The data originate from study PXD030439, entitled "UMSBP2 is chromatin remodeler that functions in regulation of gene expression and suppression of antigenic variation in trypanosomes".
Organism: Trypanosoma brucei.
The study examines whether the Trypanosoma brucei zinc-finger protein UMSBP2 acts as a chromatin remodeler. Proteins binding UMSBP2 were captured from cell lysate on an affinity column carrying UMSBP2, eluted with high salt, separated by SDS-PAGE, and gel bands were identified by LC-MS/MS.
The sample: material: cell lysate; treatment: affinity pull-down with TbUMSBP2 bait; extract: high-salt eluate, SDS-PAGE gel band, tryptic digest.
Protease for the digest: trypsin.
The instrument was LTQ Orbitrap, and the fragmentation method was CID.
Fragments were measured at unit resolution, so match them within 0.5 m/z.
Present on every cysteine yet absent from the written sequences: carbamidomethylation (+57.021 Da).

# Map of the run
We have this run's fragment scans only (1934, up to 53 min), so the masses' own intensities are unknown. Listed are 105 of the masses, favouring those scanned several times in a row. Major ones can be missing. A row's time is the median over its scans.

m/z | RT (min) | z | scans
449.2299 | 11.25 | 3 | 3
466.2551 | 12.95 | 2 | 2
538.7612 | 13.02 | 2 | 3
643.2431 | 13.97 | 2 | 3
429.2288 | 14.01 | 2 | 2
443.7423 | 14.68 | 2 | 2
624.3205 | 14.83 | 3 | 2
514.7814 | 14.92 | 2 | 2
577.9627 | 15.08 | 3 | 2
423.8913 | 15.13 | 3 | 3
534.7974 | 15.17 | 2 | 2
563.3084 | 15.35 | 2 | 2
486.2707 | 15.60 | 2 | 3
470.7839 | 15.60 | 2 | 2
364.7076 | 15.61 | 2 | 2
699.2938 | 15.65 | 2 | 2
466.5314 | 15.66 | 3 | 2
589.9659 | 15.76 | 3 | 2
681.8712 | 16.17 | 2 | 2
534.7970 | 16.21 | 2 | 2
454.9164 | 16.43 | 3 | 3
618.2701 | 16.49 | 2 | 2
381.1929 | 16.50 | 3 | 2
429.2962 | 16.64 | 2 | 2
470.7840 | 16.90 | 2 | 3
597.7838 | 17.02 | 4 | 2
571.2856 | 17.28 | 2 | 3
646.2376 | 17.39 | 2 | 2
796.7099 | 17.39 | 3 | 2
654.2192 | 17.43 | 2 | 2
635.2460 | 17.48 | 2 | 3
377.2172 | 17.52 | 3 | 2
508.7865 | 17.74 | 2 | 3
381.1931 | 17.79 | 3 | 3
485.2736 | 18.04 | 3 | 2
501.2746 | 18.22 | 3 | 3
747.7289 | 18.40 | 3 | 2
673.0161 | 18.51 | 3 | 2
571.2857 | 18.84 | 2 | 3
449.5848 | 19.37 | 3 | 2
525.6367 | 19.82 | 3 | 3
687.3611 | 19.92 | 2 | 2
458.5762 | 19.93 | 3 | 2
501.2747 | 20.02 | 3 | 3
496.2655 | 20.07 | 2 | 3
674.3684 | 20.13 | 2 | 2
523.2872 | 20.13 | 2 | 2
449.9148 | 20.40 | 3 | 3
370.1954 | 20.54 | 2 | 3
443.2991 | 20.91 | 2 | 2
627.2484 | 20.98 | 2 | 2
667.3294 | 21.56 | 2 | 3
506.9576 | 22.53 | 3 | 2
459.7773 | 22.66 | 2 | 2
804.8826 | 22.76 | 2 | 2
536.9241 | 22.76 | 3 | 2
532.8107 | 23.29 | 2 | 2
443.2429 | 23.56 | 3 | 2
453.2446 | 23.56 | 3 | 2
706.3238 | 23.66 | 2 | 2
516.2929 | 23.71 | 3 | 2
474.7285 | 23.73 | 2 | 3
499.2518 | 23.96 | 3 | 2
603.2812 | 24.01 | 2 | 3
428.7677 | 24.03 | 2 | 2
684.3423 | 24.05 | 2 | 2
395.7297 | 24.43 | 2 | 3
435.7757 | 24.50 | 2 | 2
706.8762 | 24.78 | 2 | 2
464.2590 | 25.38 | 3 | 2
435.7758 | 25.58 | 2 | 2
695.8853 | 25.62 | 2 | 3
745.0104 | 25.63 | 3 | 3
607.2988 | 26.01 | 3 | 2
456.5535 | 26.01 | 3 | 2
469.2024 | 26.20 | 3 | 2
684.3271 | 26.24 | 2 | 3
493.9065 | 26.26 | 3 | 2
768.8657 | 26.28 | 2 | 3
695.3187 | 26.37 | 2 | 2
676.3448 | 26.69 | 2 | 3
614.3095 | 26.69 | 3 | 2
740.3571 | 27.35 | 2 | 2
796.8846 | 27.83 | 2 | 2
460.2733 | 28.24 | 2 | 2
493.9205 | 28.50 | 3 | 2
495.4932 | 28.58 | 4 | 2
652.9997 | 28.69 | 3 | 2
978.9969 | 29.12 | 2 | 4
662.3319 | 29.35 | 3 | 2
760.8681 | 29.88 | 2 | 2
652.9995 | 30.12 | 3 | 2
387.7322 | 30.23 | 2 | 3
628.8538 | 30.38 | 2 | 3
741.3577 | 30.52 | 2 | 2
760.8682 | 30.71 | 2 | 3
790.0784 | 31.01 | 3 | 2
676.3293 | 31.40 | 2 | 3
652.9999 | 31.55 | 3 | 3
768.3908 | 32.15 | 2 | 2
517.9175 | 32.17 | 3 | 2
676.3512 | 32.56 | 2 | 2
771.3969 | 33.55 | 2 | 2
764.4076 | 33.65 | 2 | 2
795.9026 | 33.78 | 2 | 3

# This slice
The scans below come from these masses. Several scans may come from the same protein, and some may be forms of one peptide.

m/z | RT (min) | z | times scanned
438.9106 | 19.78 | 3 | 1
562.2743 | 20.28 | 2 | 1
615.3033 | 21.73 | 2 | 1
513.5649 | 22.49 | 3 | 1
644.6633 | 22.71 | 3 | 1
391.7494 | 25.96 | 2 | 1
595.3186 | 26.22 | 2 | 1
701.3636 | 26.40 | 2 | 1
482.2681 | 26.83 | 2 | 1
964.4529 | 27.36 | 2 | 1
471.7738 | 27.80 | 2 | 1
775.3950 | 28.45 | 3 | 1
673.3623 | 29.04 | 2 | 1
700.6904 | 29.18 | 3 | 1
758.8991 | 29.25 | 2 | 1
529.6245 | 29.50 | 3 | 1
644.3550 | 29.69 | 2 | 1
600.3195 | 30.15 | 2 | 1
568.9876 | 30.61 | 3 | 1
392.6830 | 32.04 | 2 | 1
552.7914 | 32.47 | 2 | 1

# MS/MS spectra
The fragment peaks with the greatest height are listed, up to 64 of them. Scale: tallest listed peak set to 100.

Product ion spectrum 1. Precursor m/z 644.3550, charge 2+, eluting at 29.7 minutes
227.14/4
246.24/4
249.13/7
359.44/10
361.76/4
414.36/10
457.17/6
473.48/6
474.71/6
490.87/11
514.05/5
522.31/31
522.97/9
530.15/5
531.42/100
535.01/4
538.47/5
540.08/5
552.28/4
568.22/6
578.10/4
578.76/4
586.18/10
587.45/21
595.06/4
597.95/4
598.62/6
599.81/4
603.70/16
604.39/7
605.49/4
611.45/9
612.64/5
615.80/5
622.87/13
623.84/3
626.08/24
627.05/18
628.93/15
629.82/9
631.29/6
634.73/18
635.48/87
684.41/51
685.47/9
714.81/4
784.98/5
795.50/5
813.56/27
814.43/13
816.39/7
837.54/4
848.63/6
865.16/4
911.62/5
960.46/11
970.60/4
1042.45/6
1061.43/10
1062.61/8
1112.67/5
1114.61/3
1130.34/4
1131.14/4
Top hit: LLTM[Oxidation]EPIDIAR
Certainty: 99%
Assigned peaks: y9(2+) 531.42, precursor-H2O(2+) 635.48, y6 684.41, y9-H2O(2+) 522.31, y7 813.56, y5 587.45, y8 960.46, y9 1061.43, y3 359.44, b5-H2O 586.18, y6 isotope 685.47, y9 isotope 1062.61, b5 604.39, b9 1042.45, y7-H2O 795.50, b2 227.14, y2 246.24

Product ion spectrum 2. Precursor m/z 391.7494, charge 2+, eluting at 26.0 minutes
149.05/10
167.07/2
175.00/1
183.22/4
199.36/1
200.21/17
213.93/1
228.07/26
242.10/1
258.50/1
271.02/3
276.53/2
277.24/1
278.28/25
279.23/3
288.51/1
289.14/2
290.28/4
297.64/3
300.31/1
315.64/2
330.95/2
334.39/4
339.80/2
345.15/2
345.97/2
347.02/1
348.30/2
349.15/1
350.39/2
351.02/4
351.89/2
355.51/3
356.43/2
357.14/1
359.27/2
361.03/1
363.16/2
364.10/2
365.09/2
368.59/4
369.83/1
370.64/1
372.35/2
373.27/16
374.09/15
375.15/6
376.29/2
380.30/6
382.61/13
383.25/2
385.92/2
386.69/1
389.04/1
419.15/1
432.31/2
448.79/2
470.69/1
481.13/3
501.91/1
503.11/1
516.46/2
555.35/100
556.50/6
Top hit: NLPVALR
Certainty: 85%
Assigned peaks: y5 555.35, b2 228.07, y5(2+) 278.28, a2 200.21, precursor-H2O(2+) 382.61, y5 isotope 556.50

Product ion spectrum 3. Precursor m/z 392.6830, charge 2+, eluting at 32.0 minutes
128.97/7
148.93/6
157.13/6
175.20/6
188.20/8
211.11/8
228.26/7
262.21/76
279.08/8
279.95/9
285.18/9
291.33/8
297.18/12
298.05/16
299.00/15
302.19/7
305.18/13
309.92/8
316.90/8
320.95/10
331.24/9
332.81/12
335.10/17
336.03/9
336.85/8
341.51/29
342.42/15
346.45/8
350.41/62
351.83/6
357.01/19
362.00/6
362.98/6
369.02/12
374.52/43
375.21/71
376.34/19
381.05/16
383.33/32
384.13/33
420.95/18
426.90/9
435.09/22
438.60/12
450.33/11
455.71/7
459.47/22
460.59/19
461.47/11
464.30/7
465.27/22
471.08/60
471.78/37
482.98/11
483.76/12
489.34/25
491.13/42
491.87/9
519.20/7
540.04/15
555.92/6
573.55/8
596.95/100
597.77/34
Top hit: no confident match

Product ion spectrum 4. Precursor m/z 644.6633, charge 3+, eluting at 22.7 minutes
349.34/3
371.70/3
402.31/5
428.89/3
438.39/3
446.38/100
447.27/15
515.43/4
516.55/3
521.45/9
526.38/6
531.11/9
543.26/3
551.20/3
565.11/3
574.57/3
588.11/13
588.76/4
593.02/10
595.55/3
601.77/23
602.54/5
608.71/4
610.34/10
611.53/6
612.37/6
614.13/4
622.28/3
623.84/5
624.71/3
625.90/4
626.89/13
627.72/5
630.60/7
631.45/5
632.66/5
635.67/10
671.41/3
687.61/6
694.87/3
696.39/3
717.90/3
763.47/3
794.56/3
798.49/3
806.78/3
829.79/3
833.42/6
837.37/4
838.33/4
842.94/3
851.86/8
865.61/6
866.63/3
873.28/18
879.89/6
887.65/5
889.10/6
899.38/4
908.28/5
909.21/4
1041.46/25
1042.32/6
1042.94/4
Top hit: VAAELNDGRDGFREQVR
Certainty: 90%
Assigned peaks: y7(2+) 446.38, b10 1041.46, y10-NH3(2+) or y10-H2O(2+) 601.77, y7-H2O or y15-NH3(2+) 873.28, y15(3+) 588.11, y10(2+) 610.34, b10(2+) or y13(3+) 521.45, y4 531.11, b10 isotope 1042.32, y3 402.31

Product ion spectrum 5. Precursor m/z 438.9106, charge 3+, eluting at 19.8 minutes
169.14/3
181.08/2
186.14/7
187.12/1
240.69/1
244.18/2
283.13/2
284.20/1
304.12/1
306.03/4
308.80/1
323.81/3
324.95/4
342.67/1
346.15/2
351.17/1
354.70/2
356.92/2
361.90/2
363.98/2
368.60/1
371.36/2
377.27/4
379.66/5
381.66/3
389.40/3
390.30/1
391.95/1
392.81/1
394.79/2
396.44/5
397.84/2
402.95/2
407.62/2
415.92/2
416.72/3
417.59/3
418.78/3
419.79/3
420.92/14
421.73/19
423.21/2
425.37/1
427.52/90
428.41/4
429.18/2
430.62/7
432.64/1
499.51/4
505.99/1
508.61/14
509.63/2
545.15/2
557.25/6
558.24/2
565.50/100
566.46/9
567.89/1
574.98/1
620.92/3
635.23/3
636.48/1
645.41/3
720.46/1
Top hit: GQNEQISAAIKR
Certainty: 99%
Assigned peaks: y10(2+) 565.50, y9(2+) 508.61, b2 186.14, b5 557.25, y6 645.41, b2-NH3 169.14, b3-NH3 283.13, b5 isotope 558.24

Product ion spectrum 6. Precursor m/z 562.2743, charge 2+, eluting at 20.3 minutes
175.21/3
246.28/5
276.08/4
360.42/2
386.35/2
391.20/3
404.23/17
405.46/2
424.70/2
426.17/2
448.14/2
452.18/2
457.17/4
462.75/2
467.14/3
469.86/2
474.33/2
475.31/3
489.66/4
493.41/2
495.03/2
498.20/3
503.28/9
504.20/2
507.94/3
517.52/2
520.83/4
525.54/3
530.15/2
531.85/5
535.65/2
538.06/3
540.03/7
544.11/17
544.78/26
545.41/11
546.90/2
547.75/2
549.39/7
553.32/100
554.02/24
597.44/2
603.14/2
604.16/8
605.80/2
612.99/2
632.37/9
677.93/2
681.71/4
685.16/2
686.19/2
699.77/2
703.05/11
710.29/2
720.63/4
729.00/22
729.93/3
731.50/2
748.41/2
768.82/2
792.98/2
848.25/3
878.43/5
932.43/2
Top hit: QFTDEVQTR
Certainty: 99%
Assigned peaks: precursor-H2O(2+) 553.32, y3 404.23, y4 503.28, y5 632.37, b5-NH3 604.16, y1 175.21, b5-H2O 603.14, b8-NH3 932.43, y4 isotope 504.20

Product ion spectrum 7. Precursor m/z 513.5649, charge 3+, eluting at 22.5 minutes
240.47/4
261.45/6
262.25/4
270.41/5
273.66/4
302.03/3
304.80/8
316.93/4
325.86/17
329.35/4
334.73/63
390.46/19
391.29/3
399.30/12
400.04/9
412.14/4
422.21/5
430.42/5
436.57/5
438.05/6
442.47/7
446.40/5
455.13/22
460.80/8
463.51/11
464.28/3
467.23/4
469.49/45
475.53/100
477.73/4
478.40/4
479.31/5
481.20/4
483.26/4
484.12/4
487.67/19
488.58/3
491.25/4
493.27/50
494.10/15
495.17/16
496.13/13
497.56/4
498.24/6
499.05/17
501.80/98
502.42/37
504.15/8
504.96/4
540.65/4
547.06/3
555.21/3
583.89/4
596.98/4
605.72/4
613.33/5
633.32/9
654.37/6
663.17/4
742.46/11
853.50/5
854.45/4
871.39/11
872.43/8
Top hit: no confident match

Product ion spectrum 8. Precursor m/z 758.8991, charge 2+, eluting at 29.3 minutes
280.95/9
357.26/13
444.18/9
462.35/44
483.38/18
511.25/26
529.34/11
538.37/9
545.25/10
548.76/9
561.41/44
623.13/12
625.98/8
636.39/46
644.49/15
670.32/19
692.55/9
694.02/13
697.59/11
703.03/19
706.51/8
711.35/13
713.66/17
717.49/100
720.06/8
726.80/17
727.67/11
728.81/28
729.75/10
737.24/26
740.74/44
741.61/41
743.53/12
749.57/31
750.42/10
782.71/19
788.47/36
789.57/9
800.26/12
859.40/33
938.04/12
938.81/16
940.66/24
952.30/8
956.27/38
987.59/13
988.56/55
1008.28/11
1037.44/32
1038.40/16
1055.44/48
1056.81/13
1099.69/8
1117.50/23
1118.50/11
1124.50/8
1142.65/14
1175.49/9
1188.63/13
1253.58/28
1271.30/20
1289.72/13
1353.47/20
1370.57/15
Top hit: INTAEEAAGVVSEVK
Certainty: 99%
Assigned peaks: y7 717.49, y10 988.56, b11 1055.44, y5 561.41, y4 462.35, b10 956.27, y8 788.47, y9 859.40, b11-H2O 1037.44, precursor-H2O(2+) 749.57, b13-H2O 1253.58, b5-H2O 511.25, y11 1117.50, b11-H2O isotope 1038.40, b14 1370.57, b12 1142.65, y12 1188.63, b7-H2O 711.35, y13 1289.72, y3-H2O 357.26, b8 800.26, y11 isotope 1118.50, b5 529.34, y4-H2O 444.18, y8 isotope 789.57, b12-H2O 1124.50

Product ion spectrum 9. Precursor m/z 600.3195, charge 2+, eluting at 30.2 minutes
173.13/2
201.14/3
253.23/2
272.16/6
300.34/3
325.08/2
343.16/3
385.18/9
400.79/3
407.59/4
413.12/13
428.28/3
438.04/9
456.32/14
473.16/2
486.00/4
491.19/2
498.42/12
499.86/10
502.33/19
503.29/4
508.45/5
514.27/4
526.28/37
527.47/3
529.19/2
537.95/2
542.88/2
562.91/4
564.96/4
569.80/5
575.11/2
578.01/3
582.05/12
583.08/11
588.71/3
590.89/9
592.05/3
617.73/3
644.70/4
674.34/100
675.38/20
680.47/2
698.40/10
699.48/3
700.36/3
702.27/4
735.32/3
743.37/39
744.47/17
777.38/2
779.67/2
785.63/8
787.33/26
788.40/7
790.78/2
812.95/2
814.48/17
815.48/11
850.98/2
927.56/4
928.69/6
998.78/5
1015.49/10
Top hit: ALDILGDPETR
Certainty: 99%
Assigned peaks: y6 674.34, b5 526.28, y7 787.33, y6 isotope 675.38, y4 502.33, b4 413.12, b7 698.40, y9 1015.49, a4 385.18, y7 isotope 788.40, a3 272.16, y4 isotope 503.29, b7 isotope 699.48, b5 isotope 527.47, b8-H2O 777.38, b7-H2O 680.47

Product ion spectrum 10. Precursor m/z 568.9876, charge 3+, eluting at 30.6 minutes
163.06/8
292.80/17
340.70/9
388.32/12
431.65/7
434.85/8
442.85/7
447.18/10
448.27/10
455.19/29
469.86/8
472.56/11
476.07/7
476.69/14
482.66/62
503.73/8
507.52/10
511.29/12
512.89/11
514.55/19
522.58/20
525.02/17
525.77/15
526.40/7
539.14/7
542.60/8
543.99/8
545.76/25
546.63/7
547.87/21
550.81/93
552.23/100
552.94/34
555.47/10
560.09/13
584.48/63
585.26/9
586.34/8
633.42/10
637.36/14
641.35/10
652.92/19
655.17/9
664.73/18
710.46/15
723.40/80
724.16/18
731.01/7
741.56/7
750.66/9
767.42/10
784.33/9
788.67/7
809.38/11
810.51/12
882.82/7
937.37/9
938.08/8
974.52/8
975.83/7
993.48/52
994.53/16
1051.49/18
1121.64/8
Top hit: KVFTQSFVLAPTPNR
Certainty: 95%
Assigned peaks: b10-H2O(2+) 552.23, y5 584.48, y5(2+) 292.80, b9(2+) 525.77, y6-H2O 637.36, a4 448.27, b8 937.37, y6 655.17, b10 1121.64, b4 476.07

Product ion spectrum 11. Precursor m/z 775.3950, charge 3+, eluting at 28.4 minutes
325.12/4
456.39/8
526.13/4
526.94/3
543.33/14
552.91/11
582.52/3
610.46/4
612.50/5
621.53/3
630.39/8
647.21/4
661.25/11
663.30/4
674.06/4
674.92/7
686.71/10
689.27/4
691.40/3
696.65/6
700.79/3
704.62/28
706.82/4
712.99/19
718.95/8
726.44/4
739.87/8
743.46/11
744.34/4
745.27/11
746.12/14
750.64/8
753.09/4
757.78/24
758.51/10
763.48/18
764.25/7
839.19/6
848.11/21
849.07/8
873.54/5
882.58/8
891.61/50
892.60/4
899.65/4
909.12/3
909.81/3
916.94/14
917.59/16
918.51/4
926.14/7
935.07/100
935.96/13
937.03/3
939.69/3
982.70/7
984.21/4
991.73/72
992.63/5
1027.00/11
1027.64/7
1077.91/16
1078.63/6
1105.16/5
Top hit: AVTALSSDTASTDPEVLAYREK
Certainty: 99%
Assigned peaks: y17(2+) 935.07, y18(2+) 991.73, y16(2+) 891.61, y12(2+) 704.62, y15(2+) 848.11, b10 917.59, y20(2+) 1077.91, b6 543.33, b8 745.27, y11(2+) 661.25, y19(2+) 1027.00, y9(2+) 552.91, b5 456.39, y16-H2O(2+) 882.58, y13(2+) 739.87, b7 630.39, b10 isotope 918.51

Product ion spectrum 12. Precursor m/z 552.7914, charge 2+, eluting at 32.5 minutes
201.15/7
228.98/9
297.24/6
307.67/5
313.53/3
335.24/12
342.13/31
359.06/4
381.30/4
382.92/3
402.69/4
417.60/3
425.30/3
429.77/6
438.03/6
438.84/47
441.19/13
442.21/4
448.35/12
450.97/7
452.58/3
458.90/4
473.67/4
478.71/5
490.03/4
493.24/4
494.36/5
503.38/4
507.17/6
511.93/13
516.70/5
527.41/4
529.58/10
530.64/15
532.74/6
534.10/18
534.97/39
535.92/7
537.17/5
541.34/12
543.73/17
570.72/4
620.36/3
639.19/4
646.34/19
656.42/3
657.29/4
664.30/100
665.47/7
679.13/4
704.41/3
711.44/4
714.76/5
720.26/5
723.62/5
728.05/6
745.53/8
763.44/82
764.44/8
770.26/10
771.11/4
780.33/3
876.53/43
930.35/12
Top hit: DLLVDTLCR
Certainty: 99%
Assigned peaks: y5 664.30, y6 763.44, y7(2+) 438.84, y7 876.53, b3 342.13, y5-H2O 646.34, precursor-H2O(2+) 543.73, b4 441.19, b8 930.35, y3 448.35, y2 335.24, b7 770.26, b2 228.98, y6 isotope 764.44, a2 201.15, y5 isotope 665.47, b4 isotope 442.21, b6 657.29, b7 isotope 771.11

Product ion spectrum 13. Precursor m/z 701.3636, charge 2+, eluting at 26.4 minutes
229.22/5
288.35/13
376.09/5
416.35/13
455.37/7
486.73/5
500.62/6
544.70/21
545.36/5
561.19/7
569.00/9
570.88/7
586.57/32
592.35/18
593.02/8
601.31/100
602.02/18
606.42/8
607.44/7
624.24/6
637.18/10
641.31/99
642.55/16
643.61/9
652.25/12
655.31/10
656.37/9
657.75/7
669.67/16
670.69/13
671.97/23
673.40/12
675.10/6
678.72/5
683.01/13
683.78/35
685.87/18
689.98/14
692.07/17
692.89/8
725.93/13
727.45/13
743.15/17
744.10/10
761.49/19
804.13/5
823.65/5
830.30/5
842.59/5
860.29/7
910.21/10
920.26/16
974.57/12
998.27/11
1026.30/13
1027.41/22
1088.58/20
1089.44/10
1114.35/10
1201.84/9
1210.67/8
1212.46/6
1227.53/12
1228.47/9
Top hit: SILNDM[Oxidation]APQQLR
Certainty: 99%
Assigned peaks: y10(2+) 601.31, y5 641.31, y9 1088.58, b7 761.49, y2 288.35, y3 416.35, b11 1227.53, b6-NH3 673.40, y8 974.57, y9 isotope 1089.44, y10 1201.84, b11 isotope 1228.47, b11-NH3 1210.67, y7-NH3 842.59

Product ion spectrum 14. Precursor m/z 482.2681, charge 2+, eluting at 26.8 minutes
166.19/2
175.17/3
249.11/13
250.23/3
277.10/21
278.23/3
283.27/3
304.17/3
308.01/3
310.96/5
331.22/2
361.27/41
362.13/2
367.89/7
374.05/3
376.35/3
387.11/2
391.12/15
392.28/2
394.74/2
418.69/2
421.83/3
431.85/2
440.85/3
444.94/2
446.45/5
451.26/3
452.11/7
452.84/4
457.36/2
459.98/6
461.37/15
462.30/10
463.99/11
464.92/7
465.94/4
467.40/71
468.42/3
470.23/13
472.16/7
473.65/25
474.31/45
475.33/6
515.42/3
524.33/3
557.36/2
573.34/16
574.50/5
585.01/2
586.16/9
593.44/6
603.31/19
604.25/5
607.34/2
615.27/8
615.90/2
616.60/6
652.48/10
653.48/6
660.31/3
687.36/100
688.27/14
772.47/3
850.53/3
Top hit: IYNVLGER
Certainty: 99%
Assigned peaks: y6 687.36, y4 474.31, y3 361.27, b2 277.10, b5 603.31, y5 573.34, b3 391.12, y6 isotope 688.27, a2 249.11, b4-H2O 472.16, y4 isotope 475.33, y5 isotope 574.50, b5 isotope 604.25, y1 175.17, b3-NH3 374.05, y2 304.17, b6 660.31, b3 isotope 392.28, y3 isotope 362.13

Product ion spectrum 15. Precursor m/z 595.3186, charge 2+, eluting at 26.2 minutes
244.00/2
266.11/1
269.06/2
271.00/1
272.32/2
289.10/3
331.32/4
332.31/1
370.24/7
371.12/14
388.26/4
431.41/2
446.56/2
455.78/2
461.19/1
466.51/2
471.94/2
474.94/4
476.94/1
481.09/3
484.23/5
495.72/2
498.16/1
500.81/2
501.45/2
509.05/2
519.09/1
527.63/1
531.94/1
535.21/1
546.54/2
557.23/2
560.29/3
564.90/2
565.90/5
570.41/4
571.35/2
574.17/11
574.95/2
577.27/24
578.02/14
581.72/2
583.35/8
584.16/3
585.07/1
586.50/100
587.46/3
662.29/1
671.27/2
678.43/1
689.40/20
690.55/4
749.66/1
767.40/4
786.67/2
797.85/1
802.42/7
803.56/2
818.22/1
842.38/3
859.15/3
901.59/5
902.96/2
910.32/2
Top hit: QCVLSTLGSPK
Certainty: 99%
Assigned peaks: precursor-H2O(2+) 586.50, y7 or b6 689.40, b3-NH3 371.12, y9 901.59, b4-NH3 484.23, b5-H2O 570.41, y3 331.32, b2 289.10, b8-NH3 842.38, a5 560.29

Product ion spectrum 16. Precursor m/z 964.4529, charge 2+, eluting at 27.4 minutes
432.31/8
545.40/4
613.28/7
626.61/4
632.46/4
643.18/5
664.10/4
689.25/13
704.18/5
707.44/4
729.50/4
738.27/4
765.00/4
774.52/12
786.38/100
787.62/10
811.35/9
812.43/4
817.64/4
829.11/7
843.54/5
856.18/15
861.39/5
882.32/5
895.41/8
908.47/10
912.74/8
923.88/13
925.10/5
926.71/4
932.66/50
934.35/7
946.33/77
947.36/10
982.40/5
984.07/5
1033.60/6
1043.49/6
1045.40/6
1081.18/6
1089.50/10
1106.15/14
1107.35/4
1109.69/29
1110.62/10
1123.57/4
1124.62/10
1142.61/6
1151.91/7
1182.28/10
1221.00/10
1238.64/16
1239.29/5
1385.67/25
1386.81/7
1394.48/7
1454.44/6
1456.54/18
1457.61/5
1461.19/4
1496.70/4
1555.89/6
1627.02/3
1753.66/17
Top hit: LGTTVAM[Oxidation]EYCPGSLEQR
Certainty: 99%
Assigned peaks: y7 786.38, y8 946.33, y9 1109.69, y11 1385.67, y12 1456.54, b16 1753.66, y10 1238.64, y6 689.25, y8 isotope 947.36, b10-H2O 1124.62, y9 isotope 1110.62, y3 432.31, y11 isotope 1386.81, y14(2+) 829.11, b10 1142.61, y12 isotope 1457.61, b9 982.40, y4 545.40, b14 1496.70, y5 632.46

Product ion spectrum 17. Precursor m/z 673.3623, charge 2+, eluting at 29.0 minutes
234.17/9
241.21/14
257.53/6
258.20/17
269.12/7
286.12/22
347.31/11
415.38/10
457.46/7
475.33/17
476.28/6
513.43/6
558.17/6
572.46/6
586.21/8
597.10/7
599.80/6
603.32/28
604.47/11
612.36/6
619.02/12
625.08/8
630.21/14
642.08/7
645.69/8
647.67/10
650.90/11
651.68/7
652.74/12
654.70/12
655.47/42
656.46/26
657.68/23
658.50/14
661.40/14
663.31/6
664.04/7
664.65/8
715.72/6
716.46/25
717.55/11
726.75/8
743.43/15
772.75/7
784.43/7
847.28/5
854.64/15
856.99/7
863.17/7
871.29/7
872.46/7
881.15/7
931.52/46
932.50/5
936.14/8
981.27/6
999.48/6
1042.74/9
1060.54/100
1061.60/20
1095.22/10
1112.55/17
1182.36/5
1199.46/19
Top hit: WVESQLQQLSK
Certainty: 99%
Assigned peaks: y9 1060.54, y8 931.52, y5 603.32, y6 716.46, b2 286.12, y9 isotope 1061.60, b10 1199.46, y4 475.33, a2 258.20, b9 1112.55, b6 743.43, b5 630.21, y3 347.31, y6 isotope 717.55, y5 isotope 604.47, y2 234.17, y5-NH3 586.21, b2-NH3 269.12, b7 871.29, b5-H2O 612.36, y4 isotope 476.28, b8 999.48, y8 isotope 932.50

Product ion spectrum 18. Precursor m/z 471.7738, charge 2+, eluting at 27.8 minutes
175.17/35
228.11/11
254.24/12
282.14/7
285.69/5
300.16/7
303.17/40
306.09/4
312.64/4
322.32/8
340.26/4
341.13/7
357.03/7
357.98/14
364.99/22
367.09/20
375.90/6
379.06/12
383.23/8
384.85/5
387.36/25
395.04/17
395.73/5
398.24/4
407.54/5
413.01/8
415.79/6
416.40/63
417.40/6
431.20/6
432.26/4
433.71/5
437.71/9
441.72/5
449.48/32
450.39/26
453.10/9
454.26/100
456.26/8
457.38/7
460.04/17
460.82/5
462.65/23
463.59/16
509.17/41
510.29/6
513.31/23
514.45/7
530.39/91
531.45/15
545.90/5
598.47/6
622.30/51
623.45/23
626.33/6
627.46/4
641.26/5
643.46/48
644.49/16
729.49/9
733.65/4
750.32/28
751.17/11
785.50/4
Top hit: EGILNLQR
Certainty: 99%
Assigned peaks: y4 530.39, y3 416.40, y5 643.46, y2 303.17, y1 175.17, y4-NH3 513.31, y5 isotope 644.49, y4 isotope 531.45, y6(2+) 379.06, y5(2+) 322.32, b3-H2O 282.14, b3 300.16, y4-NH3 isotope 514.45, y5-NH3 626.33, y3 isotope 417.40

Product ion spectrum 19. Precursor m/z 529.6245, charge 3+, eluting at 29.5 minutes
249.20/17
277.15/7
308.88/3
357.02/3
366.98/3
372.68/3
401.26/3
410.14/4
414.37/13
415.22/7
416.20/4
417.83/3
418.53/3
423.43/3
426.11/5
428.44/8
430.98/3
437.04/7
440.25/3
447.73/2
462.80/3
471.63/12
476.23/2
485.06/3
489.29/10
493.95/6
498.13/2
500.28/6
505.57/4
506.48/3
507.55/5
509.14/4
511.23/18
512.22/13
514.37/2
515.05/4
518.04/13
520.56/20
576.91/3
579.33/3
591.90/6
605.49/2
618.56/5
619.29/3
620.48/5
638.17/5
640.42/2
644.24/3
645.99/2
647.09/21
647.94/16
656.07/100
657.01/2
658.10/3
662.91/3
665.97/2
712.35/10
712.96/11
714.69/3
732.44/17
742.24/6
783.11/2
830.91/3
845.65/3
Top hit: YLAGHSLLNEASLAK
Certainty: 99%
Assigned peaks: y13(2+) 656.07, y13-H2O(2+) 647.09, a2 249.20, y7 732.44, y8-H2O(2+) or y12(3+) 414.37, y5 489.29, b8(2+) 428.44, b2 277.15

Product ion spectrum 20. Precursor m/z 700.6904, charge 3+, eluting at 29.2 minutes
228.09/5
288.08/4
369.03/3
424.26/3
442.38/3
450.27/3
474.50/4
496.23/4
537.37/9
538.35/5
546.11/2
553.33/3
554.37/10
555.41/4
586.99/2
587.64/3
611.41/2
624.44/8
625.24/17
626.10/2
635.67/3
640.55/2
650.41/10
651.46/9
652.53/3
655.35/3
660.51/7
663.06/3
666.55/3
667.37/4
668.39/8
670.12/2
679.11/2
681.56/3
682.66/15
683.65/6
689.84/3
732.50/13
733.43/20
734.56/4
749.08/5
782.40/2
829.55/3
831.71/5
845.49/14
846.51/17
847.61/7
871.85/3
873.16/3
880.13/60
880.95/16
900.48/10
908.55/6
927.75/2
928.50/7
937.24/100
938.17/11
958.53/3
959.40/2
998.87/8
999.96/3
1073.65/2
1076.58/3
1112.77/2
Top hit: NINPSNVLIHSESAGASAYR
Certainty: 99%
Assigned peaks: y18(2+) 937.24, y17(2+) 880.13, b17(2+) 846.51, y18(3+) or y12(2+) 625.24, y6 624.44, b2 228.09, y4 496.23, y13(2+) 681.56, y8 782.40

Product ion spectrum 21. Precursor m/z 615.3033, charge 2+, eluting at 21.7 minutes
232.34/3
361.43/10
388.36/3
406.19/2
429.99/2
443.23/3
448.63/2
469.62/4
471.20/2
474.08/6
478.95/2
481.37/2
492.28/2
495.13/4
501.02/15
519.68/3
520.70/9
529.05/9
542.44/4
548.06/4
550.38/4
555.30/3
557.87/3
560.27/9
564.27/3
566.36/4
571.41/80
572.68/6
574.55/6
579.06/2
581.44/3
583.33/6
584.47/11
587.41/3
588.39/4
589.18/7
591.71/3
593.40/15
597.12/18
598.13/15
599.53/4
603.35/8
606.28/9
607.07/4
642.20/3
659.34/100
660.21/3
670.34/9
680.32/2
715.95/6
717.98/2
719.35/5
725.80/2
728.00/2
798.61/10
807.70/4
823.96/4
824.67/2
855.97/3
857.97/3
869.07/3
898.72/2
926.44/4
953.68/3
Top hit: [Acetyl]-M[Oxidation]NQQVPIEGR
Certainty: 99%
Assigned peaks: b5 659.34, y5 571.41, y7 798.61, y3 361.43, y6 670.34, precursor-H2O(2+) 606.28, b4 560.27, y9(2+) 520.70, y8 926.44, b5 isotope 660.21, y2 232.34

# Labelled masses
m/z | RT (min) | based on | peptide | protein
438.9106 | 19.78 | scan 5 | GQNEQISAAIKR | NTF2 domain-containing protein (Q38C20)
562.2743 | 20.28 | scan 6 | QFTDEVQTR | Tb06.30P15.520
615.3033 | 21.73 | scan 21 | [Acetyl]-M[Oxidation]NQQVPIEGR | 3B10.125
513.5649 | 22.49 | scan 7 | unassigned | -
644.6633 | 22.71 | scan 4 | VAAELNDGRDGFREQVR | Importin beta-1 subunit, putative (Q38BV5)
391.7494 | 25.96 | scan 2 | NLPVALR | Importin beta-1 subunit, putative (Q38BV5)
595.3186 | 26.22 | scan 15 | QCVLSTLGSPK | Importin beta-1 subunit, putative (Q38BV5)
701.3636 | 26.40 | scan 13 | SILNDM[Oxidation]APQQLR | 3B10.125
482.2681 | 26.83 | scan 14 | IYNVLGER | Importin beta-1 subunit, putative (Q38BV5)
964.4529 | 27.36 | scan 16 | LGTTVAM[Oxidation]EYCPGSLEQR | non-specific serine/threonine protein kinase (Q38ES8)
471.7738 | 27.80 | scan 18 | EGILNLQR | 3B10.125
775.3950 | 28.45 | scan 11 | AVTALSSDTASTDPEVLAYREK | non-specific serine/threonine protein kinase (Q38ES8)
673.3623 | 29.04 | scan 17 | WVESQLQQLSK | Importin beta-1 subunit, putative (Q38BV5)
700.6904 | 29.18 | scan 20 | NINPSNVLIHSESAGASAYR | non-specific serine/threonine protein kinase (Q38ES8)
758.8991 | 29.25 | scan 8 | INTAEEAAGVVSEVK | Chaperone protein DNAJ, putative (Q4GZ23)
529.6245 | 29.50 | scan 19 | YLAGHSLLNEASLAK | Tb06.30P15.520
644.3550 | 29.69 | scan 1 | LLTM[Oxidation]EPIDIAR | Tb03.30P12.360
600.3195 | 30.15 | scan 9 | ALDILGDPETR | Chaperone protein DNAJ, putative (Q4GZ23)
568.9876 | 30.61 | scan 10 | KVFTQSFVLAPTPNR | NTF2 domain-containing protein (Q38C20)
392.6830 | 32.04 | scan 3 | unassigned | -
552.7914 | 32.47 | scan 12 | DLLVDTLCR | Importin beta-1 subunit, putative (Q38BV5)

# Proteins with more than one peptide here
- Scans 2, 4, 12, 14, 15 and 17: 6 peptides of Importin beta-1 subunit, putative (Tb10.70.4720, Q38BV5). These scans cover residues 85-91, 96-106, 221-229, 545-552 and 837-864 of its 866 residues.
- Scans 5 and 10: 2 peptides of NTF2 domain-containing protein (Tb10.70.5500, Q38C20). These scans cover residues 111-125 and 527-538 of its 588 residues.
- Scans 6 and 19: 2 peptides of non-specific serine/threonine protein kinase (Tb06.30P15.520, Q586G9). These scans cover residues 422-430 and 642-656 of its 723 residues.
- Scans 8 and 9: 2 peptides of Chaperone protein DNAJ, putative (TB927.1.1960, Q4GZ23). These scans cover residues 173-183 and 410-424 of its 658 residues.
- Scans 11, 16 and 20: 3 peptides of non-specific serine/threonine protein kinase (Tb09.160.4770, Q38ES8). These scans cover residues 98-114, 151-170 and 383-404 of its 692 residues.
- Scans 13, 18 and 21: 3 peptides of Retrotransposon hot spot (RHS) protein, putative (3B10.125, D7SGA2). These scans cover residues 1-10, 131-138 and 641-652 of its 858 residues.